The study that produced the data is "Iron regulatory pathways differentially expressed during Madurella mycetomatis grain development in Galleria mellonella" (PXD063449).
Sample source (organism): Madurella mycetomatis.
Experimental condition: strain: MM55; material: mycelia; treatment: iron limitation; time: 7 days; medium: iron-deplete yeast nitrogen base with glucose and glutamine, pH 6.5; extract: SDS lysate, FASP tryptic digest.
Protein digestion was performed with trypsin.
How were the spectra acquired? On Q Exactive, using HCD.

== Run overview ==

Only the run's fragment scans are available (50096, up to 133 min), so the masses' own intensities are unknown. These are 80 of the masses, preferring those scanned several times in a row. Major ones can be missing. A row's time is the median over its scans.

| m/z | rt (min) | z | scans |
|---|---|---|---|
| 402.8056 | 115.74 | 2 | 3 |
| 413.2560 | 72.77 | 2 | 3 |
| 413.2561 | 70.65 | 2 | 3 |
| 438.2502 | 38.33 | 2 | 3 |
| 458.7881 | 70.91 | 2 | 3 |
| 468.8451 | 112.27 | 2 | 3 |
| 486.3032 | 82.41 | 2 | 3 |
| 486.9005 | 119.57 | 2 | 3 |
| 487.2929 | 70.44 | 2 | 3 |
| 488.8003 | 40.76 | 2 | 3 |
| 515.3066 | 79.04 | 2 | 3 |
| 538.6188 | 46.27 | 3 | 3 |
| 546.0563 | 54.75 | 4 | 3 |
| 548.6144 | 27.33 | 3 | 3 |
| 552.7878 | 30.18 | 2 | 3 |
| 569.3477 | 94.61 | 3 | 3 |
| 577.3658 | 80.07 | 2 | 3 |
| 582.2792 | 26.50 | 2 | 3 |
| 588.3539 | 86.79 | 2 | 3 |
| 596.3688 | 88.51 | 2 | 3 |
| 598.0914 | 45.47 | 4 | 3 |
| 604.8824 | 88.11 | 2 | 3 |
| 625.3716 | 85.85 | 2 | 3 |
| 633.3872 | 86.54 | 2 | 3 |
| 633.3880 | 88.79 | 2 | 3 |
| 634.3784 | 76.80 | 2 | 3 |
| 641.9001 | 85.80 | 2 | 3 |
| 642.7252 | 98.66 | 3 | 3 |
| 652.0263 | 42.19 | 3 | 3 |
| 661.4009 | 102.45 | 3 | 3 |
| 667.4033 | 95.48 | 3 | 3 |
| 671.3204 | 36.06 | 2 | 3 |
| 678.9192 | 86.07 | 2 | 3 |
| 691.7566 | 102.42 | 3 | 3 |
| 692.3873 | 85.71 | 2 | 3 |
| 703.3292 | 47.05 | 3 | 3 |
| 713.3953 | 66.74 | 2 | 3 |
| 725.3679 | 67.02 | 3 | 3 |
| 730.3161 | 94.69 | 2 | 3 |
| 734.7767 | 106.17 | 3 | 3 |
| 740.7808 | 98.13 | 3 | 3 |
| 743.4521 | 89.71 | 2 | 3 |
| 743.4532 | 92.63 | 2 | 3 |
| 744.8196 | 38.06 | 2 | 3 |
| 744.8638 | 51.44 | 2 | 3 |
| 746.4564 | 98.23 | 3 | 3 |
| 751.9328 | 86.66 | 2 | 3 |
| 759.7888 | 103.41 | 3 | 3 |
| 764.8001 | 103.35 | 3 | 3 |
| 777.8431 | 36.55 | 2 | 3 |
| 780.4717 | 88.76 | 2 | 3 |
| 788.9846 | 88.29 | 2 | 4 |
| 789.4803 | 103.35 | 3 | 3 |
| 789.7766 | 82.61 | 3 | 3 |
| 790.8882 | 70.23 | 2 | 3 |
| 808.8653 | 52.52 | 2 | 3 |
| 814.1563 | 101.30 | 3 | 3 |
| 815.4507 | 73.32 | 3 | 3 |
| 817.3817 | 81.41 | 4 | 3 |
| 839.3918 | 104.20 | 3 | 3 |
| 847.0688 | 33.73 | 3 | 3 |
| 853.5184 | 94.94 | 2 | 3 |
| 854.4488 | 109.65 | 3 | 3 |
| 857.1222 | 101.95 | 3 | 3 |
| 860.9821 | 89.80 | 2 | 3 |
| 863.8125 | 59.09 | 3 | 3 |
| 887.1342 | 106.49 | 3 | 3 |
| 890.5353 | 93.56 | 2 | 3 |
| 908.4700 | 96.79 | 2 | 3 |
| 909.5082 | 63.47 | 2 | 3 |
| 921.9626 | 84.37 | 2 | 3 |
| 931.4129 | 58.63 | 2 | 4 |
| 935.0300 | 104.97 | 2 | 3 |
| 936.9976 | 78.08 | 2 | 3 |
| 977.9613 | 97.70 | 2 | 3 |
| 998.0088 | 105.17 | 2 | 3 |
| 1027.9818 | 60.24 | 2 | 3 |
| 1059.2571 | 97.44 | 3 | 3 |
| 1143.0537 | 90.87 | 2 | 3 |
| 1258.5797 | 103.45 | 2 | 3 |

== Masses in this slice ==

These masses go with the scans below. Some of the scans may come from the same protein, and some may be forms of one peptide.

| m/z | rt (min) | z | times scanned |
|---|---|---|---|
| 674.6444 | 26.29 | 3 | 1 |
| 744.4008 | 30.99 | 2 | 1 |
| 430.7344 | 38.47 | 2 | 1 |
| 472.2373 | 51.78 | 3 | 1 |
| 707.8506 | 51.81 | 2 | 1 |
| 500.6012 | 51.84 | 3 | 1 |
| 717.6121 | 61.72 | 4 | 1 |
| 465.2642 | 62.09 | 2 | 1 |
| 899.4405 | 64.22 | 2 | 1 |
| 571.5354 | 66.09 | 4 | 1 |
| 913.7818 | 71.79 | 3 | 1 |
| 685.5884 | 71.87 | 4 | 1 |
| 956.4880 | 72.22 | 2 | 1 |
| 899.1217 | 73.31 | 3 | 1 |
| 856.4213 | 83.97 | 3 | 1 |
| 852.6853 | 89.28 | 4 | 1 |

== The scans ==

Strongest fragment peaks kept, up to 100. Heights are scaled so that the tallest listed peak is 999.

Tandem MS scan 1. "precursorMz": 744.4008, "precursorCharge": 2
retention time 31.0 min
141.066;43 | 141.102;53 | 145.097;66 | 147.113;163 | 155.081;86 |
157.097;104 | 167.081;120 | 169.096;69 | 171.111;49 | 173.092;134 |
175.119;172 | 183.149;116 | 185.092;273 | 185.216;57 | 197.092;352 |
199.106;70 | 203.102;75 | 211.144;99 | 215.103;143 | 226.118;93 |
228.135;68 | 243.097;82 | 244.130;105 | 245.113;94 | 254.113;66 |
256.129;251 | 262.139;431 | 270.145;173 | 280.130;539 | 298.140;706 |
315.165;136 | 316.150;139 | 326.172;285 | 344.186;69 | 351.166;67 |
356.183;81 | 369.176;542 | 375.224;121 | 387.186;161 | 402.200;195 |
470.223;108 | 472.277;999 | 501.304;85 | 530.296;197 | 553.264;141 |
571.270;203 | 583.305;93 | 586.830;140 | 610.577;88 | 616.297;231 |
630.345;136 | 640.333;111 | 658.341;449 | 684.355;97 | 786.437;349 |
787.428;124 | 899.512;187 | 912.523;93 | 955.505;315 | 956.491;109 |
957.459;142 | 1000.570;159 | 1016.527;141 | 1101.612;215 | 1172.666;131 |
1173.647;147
Peak identities: 145.097 internal-TA-28 | 147.113 y1 | 155.081 internal-TA-18 | 173.092 internal-TA | 183.149 internal-PL-28 | 185.092 internal-TT-18 | 197.092 b2-18 | 203.102 internal-TT | 211.144 internal-PL | 215.103 b2 | 244.130 y2-18 | 245.113 y2-17 | 262.139 y2 | 298.140 b3-18 | 315.165 internal-KGE | 316.150 b3 | 326.172 internal-PLD | 369.176 b4-18 | 375.224 y3 | 387.186 b4 | 470.223 b5-18 | 472.277 y4 | 571.270 b6-18 | 583.305 y5-18 | 586.830 y11(2+) | 640.333 y6-18 | 658.341 y6 | 684.355 b7-18 | 786.437 y7 | 899.512 y8 | 1000.570 y9 | 1016.527 b10 | 1101.612 y10
Candidates, best first:
#1 [Acetyl]-ATTATTLKGEPLDK [almost certain]
From: glycine--tRNA ligase (MMYC01_209174, A0A175VUI8)

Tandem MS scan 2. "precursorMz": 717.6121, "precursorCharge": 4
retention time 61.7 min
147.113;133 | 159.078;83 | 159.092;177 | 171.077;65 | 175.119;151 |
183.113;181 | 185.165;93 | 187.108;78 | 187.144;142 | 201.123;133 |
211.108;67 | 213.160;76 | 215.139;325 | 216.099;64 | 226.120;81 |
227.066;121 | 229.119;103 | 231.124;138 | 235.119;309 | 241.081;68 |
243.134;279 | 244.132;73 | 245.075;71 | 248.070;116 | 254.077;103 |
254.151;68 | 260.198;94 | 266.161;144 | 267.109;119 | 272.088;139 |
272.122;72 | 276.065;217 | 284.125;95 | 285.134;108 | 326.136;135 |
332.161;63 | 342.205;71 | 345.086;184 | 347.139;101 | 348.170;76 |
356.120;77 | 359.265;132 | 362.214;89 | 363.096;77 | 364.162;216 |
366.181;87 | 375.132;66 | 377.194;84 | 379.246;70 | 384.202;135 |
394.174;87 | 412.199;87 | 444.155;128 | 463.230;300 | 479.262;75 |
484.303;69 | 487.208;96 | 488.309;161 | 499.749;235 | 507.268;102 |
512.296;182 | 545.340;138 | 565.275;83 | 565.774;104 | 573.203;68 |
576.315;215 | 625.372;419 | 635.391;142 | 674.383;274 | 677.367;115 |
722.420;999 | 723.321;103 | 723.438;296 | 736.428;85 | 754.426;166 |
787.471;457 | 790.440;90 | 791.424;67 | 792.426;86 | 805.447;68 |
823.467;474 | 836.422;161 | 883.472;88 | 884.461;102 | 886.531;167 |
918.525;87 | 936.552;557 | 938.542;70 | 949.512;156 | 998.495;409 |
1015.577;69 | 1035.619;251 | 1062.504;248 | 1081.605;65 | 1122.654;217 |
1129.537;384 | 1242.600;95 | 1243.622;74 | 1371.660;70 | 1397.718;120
Peak identities: 147.113 y1 | 260.198 y2 | 266.161 b2 | 342.205 internal-VLE | 345.086 internal-DC[Carbamidomethyl]S-18 | 347.139 internal-C[Carbamidomethyl]SV | 359.265 y3 | 363.096 internal-DC[Carbamidomethyl]S | 364.162 internal-PHE | 375.132 internal-VDC[Carbamidomethyl] | 384.202 internal-HFV | 463.230 internal-PHEV | 479.262 internal-HEVL | 484.303 a4 | 488.309 y4 | 499.749 b8(2+) | 512.296 b4 | 565.275 b9(2+) | 565.774 b9(2+) iso1 | 576.315 internal-PHEVL | 722.420 y6 | 754.426 b6 | 805.447 y7-18 | 823.467 y7 | 883.472 b7 | 936.552 y8 | 998.495 b8 | 1035.619 y9 | 1122.654 y10 | 1129.537 b9 | 1371.660 b11 | 1397.718 y12
Candidates, best first:
#1 KHFVLEEDMLEVDC[Carbamidomethyl]SVLTPHEVLK [almost certain]
From: glycine--tRNA ligase (MMYC01_209174, A0A175VUI8)

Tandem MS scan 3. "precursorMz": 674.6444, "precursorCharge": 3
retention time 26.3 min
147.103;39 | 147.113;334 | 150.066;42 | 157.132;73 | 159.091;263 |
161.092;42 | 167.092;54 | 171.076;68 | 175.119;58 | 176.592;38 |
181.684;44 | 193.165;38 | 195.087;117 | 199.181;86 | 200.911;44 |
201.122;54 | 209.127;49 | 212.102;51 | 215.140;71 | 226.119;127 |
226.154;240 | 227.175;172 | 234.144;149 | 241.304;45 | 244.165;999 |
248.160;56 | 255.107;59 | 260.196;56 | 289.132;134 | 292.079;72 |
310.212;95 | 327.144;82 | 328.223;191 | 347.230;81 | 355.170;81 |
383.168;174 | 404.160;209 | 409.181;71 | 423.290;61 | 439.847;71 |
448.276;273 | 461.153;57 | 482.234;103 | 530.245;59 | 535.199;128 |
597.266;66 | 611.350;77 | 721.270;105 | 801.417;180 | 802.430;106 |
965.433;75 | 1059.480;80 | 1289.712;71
Peak identities: 147.113 y1 | 159.091 imm W | 161.092 a2 | 171.076 b2-18 | 226.154 y2-18 | 244.165 y2 | 355.170 a4 | 383.168 b4 | 404.160 internal-C[Carbamidomethyl]KD | 409.181 internal-GHVD | 482.234 b5 | 535.199 internal-MC[Carbamidomethyl]KD | 597.266 b6
Candidates, best first:
#1 TSGHVDKFADWMC[Carbamidomethyl]KDPK [highly likely]
From: glycine--tRNA ligase (MMYC01_209174, A0A175VUI8)

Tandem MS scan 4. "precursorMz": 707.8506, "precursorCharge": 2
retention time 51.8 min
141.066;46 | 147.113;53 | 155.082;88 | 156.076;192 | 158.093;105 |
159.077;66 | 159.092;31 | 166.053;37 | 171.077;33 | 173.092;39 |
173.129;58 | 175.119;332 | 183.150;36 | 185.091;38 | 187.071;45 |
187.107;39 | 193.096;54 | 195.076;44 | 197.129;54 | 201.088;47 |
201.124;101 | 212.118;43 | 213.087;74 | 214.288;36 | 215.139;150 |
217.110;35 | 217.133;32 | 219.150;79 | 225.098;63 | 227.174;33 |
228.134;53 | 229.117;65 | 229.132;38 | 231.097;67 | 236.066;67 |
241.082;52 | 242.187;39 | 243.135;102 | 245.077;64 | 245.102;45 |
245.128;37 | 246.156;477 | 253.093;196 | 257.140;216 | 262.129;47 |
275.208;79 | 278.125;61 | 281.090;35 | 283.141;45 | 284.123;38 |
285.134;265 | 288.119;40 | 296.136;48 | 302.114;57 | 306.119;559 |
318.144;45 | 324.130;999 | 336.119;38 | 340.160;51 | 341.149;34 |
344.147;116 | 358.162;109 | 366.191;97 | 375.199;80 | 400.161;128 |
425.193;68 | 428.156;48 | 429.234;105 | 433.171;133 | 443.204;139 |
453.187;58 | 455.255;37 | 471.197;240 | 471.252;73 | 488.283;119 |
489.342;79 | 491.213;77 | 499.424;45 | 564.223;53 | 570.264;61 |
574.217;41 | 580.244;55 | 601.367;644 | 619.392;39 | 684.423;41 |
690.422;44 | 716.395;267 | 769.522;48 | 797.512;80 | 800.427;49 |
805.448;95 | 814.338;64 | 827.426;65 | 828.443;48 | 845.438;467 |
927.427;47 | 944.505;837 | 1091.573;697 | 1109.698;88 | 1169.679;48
Peak identities: 158.093 y1-17 | 159.077 a2 | 173.092 internal-EA-28 | 175.119 y1 | 187.071 b2 | 201.088 internal-EA | 201.124 internal-VE-28 | 215.139 internal-LE-28 | 225.098 internal-DH-28 | 227.174 internal-IL | 229.117 internal-VE | 229.132 y2-17 | 243.135 internal-LE | 245.077 internal-ED | 246.156 y2 | 253.093 internal-DH | 257.140 internal-HF-28 | 285.134 internal-HF | 296.136 a3 | 306.119 b3-18 | 324.130 b3 | 344.147 internal-VED | 358.162 internal-EDI | 375.199 y3 | 400.161 internal-DHF | 443.204 a4 | 453.187 b4-18 | 471.197 b4 | 471.252 y4-17 | 488.283 y4 | 491.213 internal-FVED | 570.264 b5 | 601.367 y5 | 716.395 y6 | 814.338 b7 | 827.426 y7-18 | 845.438 y7 | 927.427 b8 | 944.505 y8 | 1091.573 y9
Candidates, best first:
#1 ADHFVEDILEAR [almost certain]
From: glycine--tRNA ligase (MMYC01_209174, A0A175VUI8)

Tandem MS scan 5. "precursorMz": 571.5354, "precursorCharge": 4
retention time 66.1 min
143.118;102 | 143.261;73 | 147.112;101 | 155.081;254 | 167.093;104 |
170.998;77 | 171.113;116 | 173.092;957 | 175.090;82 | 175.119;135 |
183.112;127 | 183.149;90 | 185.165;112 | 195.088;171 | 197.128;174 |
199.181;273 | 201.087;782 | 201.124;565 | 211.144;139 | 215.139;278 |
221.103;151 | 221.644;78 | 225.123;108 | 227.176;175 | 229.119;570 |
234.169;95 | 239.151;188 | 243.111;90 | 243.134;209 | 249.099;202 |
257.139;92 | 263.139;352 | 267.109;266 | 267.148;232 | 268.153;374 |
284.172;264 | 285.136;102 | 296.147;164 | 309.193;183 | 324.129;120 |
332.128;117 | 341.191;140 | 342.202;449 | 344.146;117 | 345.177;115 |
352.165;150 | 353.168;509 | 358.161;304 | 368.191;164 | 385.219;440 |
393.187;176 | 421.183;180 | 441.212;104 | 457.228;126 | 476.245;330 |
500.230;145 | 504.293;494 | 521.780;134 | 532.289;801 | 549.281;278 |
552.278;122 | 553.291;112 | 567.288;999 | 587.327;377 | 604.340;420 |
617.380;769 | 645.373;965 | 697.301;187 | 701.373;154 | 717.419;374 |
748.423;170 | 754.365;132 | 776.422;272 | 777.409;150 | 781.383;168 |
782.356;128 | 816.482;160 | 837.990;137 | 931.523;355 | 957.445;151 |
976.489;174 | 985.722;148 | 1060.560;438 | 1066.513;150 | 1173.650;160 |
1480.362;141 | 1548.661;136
Peak identities: 147.112 y1 | 239.151 b2-17 | 267.148 y2-17 | 284.172 y2 | 324.129 internal-EGH | 332.128 internal-MAE | 341.191 y3 | 368.191 b3-17 | 385.219 b3 | 421.183 internal-PEGH | 504.293 a4 | 532.289 b4 | 549.281 y5-18 | 567.288 y5 | 617.380 a5 | 645.373 b5 | 754.365 y13(2+) | 776.422 b6 | 781.383 y7 | 976.489 b8
Candidates, best first:
#1 VREFLMAEIEHFVDPEGHK [almost certain]
From: glycine--tRNA ligase (MMYC01_209174, A0A175VUI8)

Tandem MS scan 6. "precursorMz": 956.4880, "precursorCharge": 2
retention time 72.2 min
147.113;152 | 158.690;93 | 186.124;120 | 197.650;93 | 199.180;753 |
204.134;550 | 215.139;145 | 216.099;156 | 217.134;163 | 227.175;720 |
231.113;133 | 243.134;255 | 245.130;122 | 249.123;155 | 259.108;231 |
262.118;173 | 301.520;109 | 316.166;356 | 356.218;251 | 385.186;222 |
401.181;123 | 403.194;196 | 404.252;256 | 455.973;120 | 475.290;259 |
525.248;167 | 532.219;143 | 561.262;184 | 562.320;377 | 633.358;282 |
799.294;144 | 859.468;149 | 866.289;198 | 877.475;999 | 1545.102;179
Peak identities: 147.113 y1 | 186.124 y2-18 | 199.180 a2 | 204.134 y2 | 215.139 internal-LE-28 | 216.099 internal-NT | 217.134 internal-PF-28 | 227.175 b2 | 243.134 internal-LE | 245.130 internal-PF | 262.118 internal-FN | 316.166 internal-PFA | 356.218 b3 | 401.181 internal-NTGQ | 404.252 y4 | 475.290 y5 | 562.320 y6 | 633.358 y7 | 859.468 y9-18 | 877.475 y9
Candidates, best first:
#1 LLEFNTGQMPFASASIGK as its M+1 isotope [almost certain]
From: glycine--tRNA ligase (MMYC01_209174, A0A175VUI8)

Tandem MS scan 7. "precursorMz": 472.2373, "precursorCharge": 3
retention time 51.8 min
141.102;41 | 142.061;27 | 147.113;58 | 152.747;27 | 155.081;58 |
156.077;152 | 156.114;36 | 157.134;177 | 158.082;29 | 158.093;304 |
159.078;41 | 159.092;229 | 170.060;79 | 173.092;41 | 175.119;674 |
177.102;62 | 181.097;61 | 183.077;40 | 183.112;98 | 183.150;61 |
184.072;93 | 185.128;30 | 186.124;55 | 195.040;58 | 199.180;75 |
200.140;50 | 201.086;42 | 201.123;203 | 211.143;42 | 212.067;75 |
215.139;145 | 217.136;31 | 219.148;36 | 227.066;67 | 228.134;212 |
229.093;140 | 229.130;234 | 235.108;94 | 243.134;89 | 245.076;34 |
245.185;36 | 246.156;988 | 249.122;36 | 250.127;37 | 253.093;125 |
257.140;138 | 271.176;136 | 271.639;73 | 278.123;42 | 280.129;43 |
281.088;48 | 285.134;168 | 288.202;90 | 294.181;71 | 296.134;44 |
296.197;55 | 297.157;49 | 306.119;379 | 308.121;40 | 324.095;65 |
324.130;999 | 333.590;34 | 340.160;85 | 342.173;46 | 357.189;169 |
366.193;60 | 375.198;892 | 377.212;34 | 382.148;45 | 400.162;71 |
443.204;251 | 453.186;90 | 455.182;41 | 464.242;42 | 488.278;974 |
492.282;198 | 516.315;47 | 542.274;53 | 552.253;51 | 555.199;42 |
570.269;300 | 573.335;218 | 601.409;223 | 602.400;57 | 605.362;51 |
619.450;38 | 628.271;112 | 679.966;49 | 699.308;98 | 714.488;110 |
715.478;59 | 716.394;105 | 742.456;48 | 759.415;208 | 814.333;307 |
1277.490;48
Same neutral mass as scan 4, in a different charge state and at about the same time. Recurring here: that scan's b3, b5, b7, y1, y2, y3, y4 and y6.
Peak identities: 158.093 y1-17 | 159.078 a2 | 173.092 internal-EA-28 | 175.119 y1 | 183.077 internal-EA-18 | 201.086 internal-EA | 215.139 internal-LE-28 | 227.066 internal-ED-18 | 229.130 y2-17 | 243.134 internal-LE | 245.076 internal-ED | 246.156 y2 | 253.093 internal-DH | 257.140 internal-HF-28 | 285.134 internal-HF | 296.134 a3 | 306.119 b3-18 | 324.130 b3 | 357.189 y3-18 | 375.198 y3 | 400.162 internal-DHF | 453.186 b4-18 | 464.242 y8-17(2+) | 488.278 y4 | 542.274 a5 | 552.253 b5-18 | 570.269 b5 | 699.308 b6 | 716.394 y6 | 814.333 b7
Candidates, best first:
#1 ADHFVEDILEAR [almost certain]
From: glycine--tRNA ligase (MMYC01_209174, A0A175VUI8)

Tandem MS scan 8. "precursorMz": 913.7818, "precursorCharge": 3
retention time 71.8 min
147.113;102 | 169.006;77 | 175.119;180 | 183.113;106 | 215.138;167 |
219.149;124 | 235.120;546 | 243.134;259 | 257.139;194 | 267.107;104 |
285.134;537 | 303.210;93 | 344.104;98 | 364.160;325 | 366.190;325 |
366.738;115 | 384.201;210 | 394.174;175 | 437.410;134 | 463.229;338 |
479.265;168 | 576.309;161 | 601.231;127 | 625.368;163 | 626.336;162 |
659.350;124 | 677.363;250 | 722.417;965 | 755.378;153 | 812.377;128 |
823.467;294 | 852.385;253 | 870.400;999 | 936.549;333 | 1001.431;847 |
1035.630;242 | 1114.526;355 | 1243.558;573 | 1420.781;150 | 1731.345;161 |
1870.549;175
Against scan 2, this peptide measures about 128.10 Da lighter. Shared peaks include scan 2's y1, y6, y7, y8 and y9. Moved by the same mass: that scan's b4 to 384.201 (b3 here), b6 to 626.336 (b5 here), b7 to 755.378 (b6 here), b8 to 870.400 (b7 here), b9 to 1001.431 (b8 here).
Peak identities: 147.113 y1 | 215.138 internal-LT | 235.120 internal-PH | 243.134 internal-LE | 257.139 a2 | 267.107 internal-HE | 285.134 b2 | 364.160 internal-PHE | 366.190 b3-18 | 384.201 b3 | 463.229 internal-PHEV | 625.368 y5 | 626.336 b5 | 722.417 y6 | 755.378 b6 | 823.467 y7 | 852.385 b7-18 | 870.400 b7 | 936.549 y8 | 1001.431 b8 | 1035.630 y9 | 1114.526 b9 | 1243.558 b10
Candidates, best first:
#1 HFVLEEDMLEVDC[Carbamidomethyl]SVLTPHEVLK [almost certain]
From: glycine--tRNA ligase (MMYC01_209174, A0A175VUI8)

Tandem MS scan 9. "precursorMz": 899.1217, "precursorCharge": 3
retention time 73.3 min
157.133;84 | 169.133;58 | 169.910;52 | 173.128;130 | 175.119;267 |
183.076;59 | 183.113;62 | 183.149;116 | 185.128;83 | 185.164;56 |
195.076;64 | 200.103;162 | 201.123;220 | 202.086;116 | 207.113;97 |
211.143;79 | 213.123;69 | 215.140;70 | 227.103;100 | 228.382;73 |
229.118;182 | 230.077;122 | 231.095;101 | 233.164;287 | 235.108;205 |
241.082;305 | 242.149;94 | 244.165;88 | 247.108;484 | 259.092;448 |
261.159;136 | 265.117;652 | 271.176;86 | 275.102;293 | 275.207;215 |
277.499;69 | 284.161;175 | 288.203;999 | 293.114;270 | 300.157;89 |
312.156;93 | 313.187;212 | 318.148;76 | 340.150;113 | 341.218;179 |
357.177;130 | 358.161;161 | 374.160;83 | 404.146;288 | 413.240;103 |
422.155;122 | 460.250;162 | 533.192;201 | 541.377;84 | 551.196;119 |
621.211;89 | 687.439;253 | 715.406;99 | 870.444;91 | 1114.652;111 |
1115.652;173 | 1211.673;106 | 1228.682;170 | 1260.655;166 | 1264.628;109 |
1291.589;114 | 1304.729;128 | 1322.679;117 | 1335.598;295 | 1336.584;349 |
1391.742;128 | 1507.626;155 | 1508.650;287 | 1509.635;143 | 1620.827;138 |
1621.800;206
Peak identities: 265.117 a2 | 275.102 b2-18 | 275.207 y2 | 293.114 b2 | 300.157 internal-LGE | 313.187 internal-LAQ | 340.150 internal-EEV-18 | 357.177 internal-QID | 358.161 internal-EEV | 404.146 b3-18 | 413.240 internal-EVLA | 422.155 b3 | 533.192 b4-18 | 551.196 b4 | 687.439 y6 | 1114.652 y10 | 1211.673 y11-17 | 1228.682 y11 | 1391.742 y12 | 1620.827 y14
Candidates, best first:
#1 EYEEVLAQIDNYNGEQLGELIKK [highly likely]
From: glycine--tRNA ligase (MMYC01_209174, A0A175VUI8)

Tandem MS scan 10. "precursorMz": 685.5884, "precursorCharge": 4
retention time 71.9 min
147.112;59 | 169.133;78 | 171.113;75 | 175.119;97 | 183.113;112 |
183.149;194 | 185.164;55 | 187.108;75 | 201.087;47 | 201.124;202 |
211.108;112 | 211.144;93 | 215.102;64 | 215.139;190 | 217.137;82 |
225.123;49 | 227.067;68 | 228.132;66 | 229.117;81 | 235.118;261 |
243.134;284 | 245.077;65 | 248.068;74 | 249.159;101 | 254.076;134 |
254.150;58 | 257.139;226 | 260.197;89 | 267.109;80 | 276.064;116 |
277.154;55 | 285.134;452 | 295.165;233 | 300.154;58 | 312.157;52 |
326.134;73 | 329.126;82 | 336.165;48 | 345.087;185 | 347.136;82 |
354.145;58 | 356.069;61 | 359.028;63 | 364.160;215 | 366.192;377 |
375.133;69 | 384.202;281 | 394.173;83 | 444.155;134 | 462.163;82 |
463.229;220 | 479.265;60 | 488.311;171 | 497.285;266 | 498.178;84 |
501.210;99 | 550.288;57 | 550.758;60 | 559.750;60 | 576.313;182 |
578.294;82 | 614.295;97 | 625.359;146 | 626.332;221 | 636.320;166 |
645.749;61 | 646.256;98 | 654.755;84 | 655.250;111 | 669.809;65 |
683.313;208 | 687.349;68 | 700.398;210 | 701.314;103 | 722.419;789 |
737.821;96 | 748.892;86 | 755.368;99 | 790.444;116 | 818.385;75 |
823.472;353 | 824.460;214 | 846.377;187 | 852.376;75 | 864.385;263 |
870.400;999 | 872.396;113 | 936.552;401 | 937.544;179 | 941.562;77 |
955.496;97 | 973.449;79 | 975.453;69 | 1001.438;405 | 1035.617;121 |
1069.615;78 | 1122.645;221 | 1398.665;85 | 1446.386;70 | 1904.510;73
The same neutral mass as scan 8, at another charge and at about the same time. Recurring here: scan 8's b7, b8, y1, y5, y6, y7, y8 and y9.
Peak identities: 147.112 y1 | 187.108 internal-SV | 201.124 internal-EV-28 | 211.108 internal-EV-18 | 215.102 internal-VD | 215.139 internal-LT | 225.123 internal-LE-18 | 227.067 internal-ED-18 | 229.117 internal-EV | 235.118 internal-PH | 243.134 internal-LE | 245.077 internal-ED | 248.068 internal-C[Carbamidomethyl]S | 257.139 a2 | 260.197 y2 | 267.109 internal-HE | 276.064 internal-DC[Carbamidomethyl] | 285.134 b2 | 329.126 internal-C[Carbamidomethyl]SV-18 | 336.165 internal-TPH | 347.136 internal-C[Carbamidomethyl]SV | 364.160 internal-PHE | 366.192 b3-18 | 375.133 internal-VDC[Carbamidomethyl] | 384.202 b3 | 462.163 internal-VDC[Carbamidomethyl]S | 463.229 internal-PHEV | 488.311 y4 | 497.285 b4 | 576.313 internal-PHEVL | 625.359 y5 | 626.332 b5 | 722.419 y6 | 748.892 y13(2+) | 755.368 b6 | 823.472 y7 | 852.376 b7-18 | 870.400 b7 | 936.552 y8 | 973.449 a8 | 1001.438 b8 | 1035.617 y9 | 1122.645 y10
Candidates, best first:
#1 HFVLEEDMLEVDC[Carbamidomethyl]SVLTPHEVLK [almost certain]
From: glycine--tRNA ligase (MMYC01_209174, A0A175VUI8)

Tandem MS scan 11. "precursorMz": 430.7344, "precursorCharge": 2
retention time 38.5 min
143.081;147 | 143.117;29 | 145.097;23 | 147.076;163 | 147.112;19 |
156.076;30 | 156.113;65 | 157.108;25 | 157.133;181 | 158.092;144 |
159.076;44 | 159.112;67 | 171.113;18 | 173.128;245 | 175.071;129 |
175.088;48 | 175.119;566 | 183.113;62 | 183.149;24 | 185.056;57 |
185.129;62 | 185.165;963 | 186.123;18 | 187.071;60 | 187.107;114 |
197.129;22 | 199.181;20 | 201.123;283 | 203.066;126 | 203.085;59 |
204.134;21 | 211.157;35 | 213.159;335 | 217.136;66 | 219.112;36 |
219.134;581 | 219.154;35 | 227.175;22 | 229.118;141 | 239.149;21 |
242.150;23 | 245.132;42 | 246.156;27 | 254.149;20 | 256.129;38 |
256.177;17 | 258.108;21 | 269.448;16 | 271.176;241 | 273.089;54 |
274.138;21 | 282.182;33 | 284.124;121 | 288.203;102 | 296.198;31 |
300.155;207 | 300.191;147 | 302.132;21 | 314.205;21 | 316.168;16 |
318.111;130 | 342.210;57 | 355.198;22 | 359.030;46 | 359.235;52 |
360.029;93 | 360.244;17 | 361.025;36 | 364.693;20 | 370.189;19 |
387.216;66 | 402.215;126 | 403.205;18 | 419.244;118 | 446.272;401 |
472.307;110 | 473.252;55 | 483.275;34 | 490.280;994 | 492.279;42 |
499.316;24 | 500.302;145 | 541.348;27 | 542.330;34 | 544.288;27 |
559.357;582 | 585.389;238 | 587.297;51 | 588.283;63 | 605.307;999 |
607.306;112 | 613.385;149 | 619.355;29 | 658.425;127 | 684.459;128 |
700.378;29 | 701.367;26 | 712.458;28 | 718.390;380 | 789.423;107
Peak identities: 143.081 b2 | 157.108 y1-18 | 158.092 y1-17 | 175.119 y1 | 271.176 y2-17 | 288.203 y2 | 300.155 internal-ALD | 316.168 internal-AML | 318.111 internal-DAM | 402.215 y3-17 | 419.244 y3 | 473.252 y4-17 | 490.280 y4 | 587.297 y5-18 | 588.283 y5-17 | 605.307 y5 | 700.378 y6-18 | 701.367 y6-17 | 718.390 y6 | 789.423 y7
Candidates, best first:
#1 AALDAMLR [almost certain]
From: glycine--tRNA ligase (MMYC01_209174, A0A175VUI8)

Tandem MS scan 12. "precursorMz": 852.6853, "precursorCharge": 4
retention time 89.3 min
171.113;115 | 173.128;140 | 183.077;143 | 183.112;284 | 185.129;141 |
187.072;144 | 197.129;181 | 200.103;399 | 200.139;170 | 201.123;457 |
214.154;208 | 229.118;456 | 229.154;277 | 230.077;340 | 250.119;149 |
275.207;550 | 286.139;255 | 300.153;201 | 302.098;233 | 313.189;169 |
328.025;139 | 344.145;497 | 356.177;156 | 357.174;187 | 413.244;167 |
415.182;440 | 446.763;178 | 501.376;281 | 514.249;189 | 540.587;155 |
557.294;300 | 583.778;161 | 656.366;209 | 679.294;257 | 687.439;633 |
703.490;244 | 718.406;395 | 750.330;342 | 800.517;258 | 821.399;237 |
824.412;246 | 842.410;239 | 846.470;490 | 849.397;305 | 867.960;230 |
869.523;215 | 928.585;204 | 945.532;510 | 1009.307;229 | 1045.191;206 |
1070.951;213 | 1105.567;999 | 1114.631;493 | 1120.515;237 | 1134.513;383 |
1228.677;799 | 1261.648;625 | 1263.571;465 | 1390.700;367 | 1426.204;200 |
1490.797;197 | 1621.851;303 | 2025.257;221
Compared with scan 9, the neutral mass is about 712.37 Da heavier. Shared peaks include that scan's y2, y6, y10 and y11. Moved by the same mass: scan 9's b3 to 1134.513 (b10 here), b4 to 1263.571 (b11 here).
Peak identities: 201.123 a2 | 229.118 b2 | 275.207 y2 | 286.139 internal-DAV | 300.153 internal-LGE | 302.098 internal-DDA | 313.189 internal-LAQ | 344.145 b3 | 357.174 internal-QID | 415.182 b4 | 501.376 y4 | 514.249 b5 | 687.439 y6 | 800.517 y7 | 824.412 b8-18 | 842.410 b8 | 928.585 y8 | 1114.631 y10 | 1134.513 b10 | 1228.677 y11 | 1263.571 b11
Candidates, best first:
#1 LDDAVAKEYEEVLAQIDNYNGEQLGELIKK [highly likely]
From: glycine--tRNA ligase (MMYC01_209174, A0A175VUI8)

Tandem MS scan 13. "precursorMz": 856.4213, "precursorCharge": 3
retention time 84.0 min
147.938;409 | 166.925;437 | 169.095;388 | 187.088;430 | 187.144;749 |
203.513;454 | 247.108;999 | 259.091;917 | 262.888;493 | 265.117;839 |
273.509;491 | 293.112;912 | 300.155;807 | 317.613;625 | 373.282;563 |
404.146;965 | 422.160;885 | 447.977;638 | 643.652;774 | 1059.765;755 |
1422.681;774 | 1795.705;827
Peak identities: 187.144 y3(2+) | 265.117 a2 | 293.112 b2 | 300.155 internal-LGE | 373.282 y3 | 404.146 b3-18 | 422.160 b3
Candidates, best first:
#1 EYEEVLAQIDNYNGEQLGELIK [about even]
From: glycine--tRNA ligase (MMYC01_209174, A0A175VUI8), if the peptide is right

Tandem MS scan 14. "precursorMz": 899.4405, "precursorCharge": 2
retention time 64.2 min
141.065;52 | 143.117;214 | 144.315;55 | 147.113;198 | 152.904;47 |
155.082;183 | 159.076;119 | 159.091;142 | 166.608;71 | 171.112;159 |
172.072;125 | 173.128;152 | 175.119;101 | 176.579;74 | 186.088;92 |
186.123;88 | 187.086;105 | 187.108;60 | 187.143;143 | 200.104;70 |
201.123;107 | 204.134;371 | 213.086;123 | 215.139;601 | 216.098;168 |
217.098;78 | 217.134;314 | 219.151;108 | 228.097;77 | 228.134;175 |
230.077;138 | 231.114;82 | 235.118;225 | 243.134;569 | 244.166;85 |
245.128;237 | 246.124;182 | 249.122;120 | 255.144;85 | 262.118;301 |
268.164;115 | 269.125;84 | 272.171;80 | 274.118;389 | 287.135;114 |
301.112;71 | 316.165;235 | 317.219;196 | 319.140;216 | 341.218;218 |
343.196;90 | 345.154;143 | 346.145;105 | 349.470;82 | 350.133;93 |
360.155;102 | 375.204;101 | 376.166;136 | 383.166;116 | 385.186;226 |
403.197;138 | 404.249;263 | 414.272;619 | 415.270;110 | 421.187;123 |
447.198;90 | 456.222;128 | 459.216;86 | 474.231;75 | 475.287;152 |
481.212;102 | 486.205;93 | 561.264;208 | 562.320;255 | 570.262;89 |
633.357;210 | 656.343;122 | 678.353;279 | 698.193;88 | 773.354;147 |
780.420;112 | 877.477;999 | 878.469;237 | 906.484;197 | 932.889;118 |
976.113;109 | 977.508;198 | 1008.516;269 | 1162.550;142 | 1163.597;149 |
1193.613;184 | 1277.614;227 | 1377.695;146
Peak identities: 147.113 y1 | 186.123 y2-18 | 187.108 y2-17 | 204.134 y2 | 215.139 a2 | 243.134 b2 | 269.125 internal-TGQ-18 | 287.135 internal-TGQ | 316.165 internal-PFA | 317.219 y3 | 376.166 internal-MPF | 403.197 internal-PFAS | 404.249 y4 | 475.287 y5 | 561.264 internal-PFASAS | 562.320 y6 | 633.357 y7 | 773.354 b7-17 | 780.420 y8 | 877.477 y9 | 1008.516 y10 | 1277.614 y13-17
Candidates, best first:
#1 LEFNTGQMPFASASIGK [highly likely]
From: glycine--tRNA ligase (MMYC01_209174, A0A175VUI8)

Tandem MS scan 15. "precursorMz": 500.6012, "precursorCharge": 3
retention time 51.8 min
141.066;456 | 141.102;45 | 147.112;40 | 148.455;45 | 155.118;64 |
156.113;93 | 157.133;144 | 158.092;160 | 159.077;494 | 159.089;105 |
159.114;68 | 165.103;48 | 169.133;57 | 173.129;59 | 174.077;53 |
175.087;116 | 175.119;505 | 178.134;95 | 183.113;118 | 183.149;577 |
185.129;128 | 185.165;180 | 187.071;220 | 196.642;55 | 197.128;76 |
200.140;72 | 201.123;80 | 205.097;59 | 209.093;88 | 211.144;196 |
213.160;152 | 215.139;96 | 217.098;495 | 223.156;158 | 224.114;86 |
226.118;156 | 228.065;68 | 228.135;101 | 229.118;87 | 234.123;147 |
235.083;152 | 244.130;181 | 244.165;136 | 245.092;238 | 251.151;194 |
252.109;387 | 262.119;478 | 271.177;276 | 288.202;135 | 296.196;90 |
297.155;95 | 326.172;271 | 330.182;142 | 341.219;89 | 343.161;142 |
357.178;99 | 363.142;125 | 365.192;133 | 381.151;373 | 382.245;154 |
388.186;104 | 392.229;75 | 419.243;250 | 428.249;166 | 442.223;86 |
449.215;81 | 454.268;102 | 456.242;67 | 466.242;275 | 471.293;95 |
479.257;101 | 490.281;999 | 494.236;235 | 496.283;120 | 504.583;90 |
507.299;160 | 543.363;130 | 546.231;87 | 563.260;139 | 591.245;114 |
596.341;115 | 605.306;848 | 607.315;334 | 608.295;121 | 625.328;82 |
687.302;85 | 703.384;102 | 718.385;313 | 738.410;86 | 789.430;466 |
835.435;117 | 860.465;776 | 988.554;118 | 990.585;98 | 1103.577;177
Relative to scan 11, this peptide measures about 639.33 Da heavier. Recurring here: that scan's y1, y2, y3, y4, y5, y6 and y7.
Peak identities: 158.092 y1-17 | 159.077 a2 | 175.119 y1 | 187.071 b2 | 271.177 y2-17 | 288.202 y2 | 326.172 internal-PLD | 419.243 y3 | 428.249 internal-LDKA | 454.268 internal-PLDK | 490.281 y4 | 596.341 internal-PLDKAA | 605.306 y5 | 718.385 y6 | 789.430 y7 | 860.465 y8 | 988.554 y9 | 1103.577 y10
Candidates, best first:
#1 GEPLDKAALDAMLR [almost certain]
From: glycine--tRNA ligase (MMYC01_209174, A0A175VUI8)

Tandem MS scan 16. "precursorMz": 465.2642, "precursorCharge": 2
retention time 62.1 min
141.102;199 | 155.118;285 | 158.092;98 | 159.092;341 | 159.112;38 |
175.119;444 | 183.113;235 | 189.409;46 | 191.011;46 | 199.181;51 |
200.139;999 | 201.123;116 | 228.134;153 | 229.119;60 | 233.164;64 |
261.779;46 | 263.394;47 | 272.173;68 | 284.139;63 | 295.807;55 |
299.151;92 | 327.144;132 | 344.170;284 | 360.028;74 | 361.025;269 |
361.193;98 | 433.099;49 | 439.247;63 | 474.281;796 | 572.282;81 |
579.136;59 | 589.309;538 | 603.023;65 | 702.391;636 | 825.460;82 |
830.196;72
Peak identities: 158.092 y1-17 | 159.092 imm W | 175.119 y1 | 200.139 a2 | 201.123 internal-ID-28 | 228.134 b2 | 229.119 internal-ID | 344.170 y2-17 | 361.193 y2 | 474.281 y3 | 572.282 y4-17 | 589.309 y4 | 702.391 y5
Candidates, best first:
#1 NIIDLWR [almost certain]
From: glycine--tRNA ligase (MMYC01_209174, A0A175VUI8)

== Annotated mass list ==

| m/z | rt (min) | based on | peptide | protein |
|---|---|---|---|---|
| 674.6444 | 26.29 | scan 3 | TSGHVDKFADWMC[Carbamidomethyl]KDPK | glycine--tRNA ligase (A0A175VUI8) |
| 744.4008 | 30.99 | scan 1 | [Acetyl]-ATTATTLKGEPLDK | glycine--tRNA ligase (A0A175VUI8) |
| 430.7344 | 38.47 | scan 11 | AALDAMLR | glycine--tRNA ligase (A0A175VUI8) |
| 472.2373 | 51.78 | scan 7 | ADHFVEDILEAR | glycine--tRNA ligase (A0A175VUI8) |
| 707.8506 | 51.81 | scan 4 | ADHFVEDILEAR | glycine--tRNA ligase (A0A175VUI8) |
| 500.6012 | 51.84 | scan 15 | GEPLDKAALDAMLR | glycine--tRNA ligase (A0A175VUI8) |
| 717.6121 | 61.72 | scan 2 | KHFVLEEDMLEVDC[Carbamidomethyl]SVLTPHEVLK | glycine--tRNA ligase (A0A175VUI8) |
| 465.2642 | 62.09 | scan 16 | NIIDLWR | glycine--tRNA ligase (A0A175VUI8) |
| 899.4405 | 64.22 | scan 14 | LEFNTGQMPFASASIGK | glycine--tRNA ligase (A0A175VUI8) |
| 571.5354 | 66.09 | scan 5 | VREFLMAEIEHFVDPEGHK | glycine--tRNA ligase (A0A175VUI8) |
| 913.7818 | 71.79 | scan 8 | HFVLEEDMLEVDC[Carbamidomethyl]SVLTPHEVLK | glycine--tRNA ligase (A0A175VUI8) |
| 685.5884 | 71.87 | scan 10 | HFVLEEDMLEVDC[Carbamidomethyl]SVLTPHEVLK | glycine--tRNA ligase (A0A175VUI8) |
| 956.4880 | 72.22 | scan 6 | LLEFNTGQMPFASASIGK as its M+1 isotope | glycine--tRNA ligase (A0A175VUI8) |
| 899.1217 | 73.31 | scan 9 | EYEEVLAQIDNYNGEQLGELIKK | glycine--tRNA ligase (A0A175VUI8) |
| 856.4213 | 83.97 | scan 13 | EYEEVLAQIDNYNGEQLGELIK (uncertain) | glycine--tRNA ligase (A0A175VUI8), if the peptide is right |
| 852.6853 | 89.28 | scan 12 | LDDAVAKEYEEVLAQIDNYNGEQLGELIKK | glycine--tRNA ligase (A0A175VUI8) |

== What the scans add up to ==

- Scans 1, 2, 3, 4, 5, 6, 7, 8, 9, 10, 11, 12, 14, 15 and 16: 13 peptides of glycine--tRNA ligase (MMYC01_209174, A0A175VUI8). These scans cover residues 2-23, 54-101, 108-119, 153-182, 233-250 and 265-283 of its 662 residues. Scan 13 may belong here too.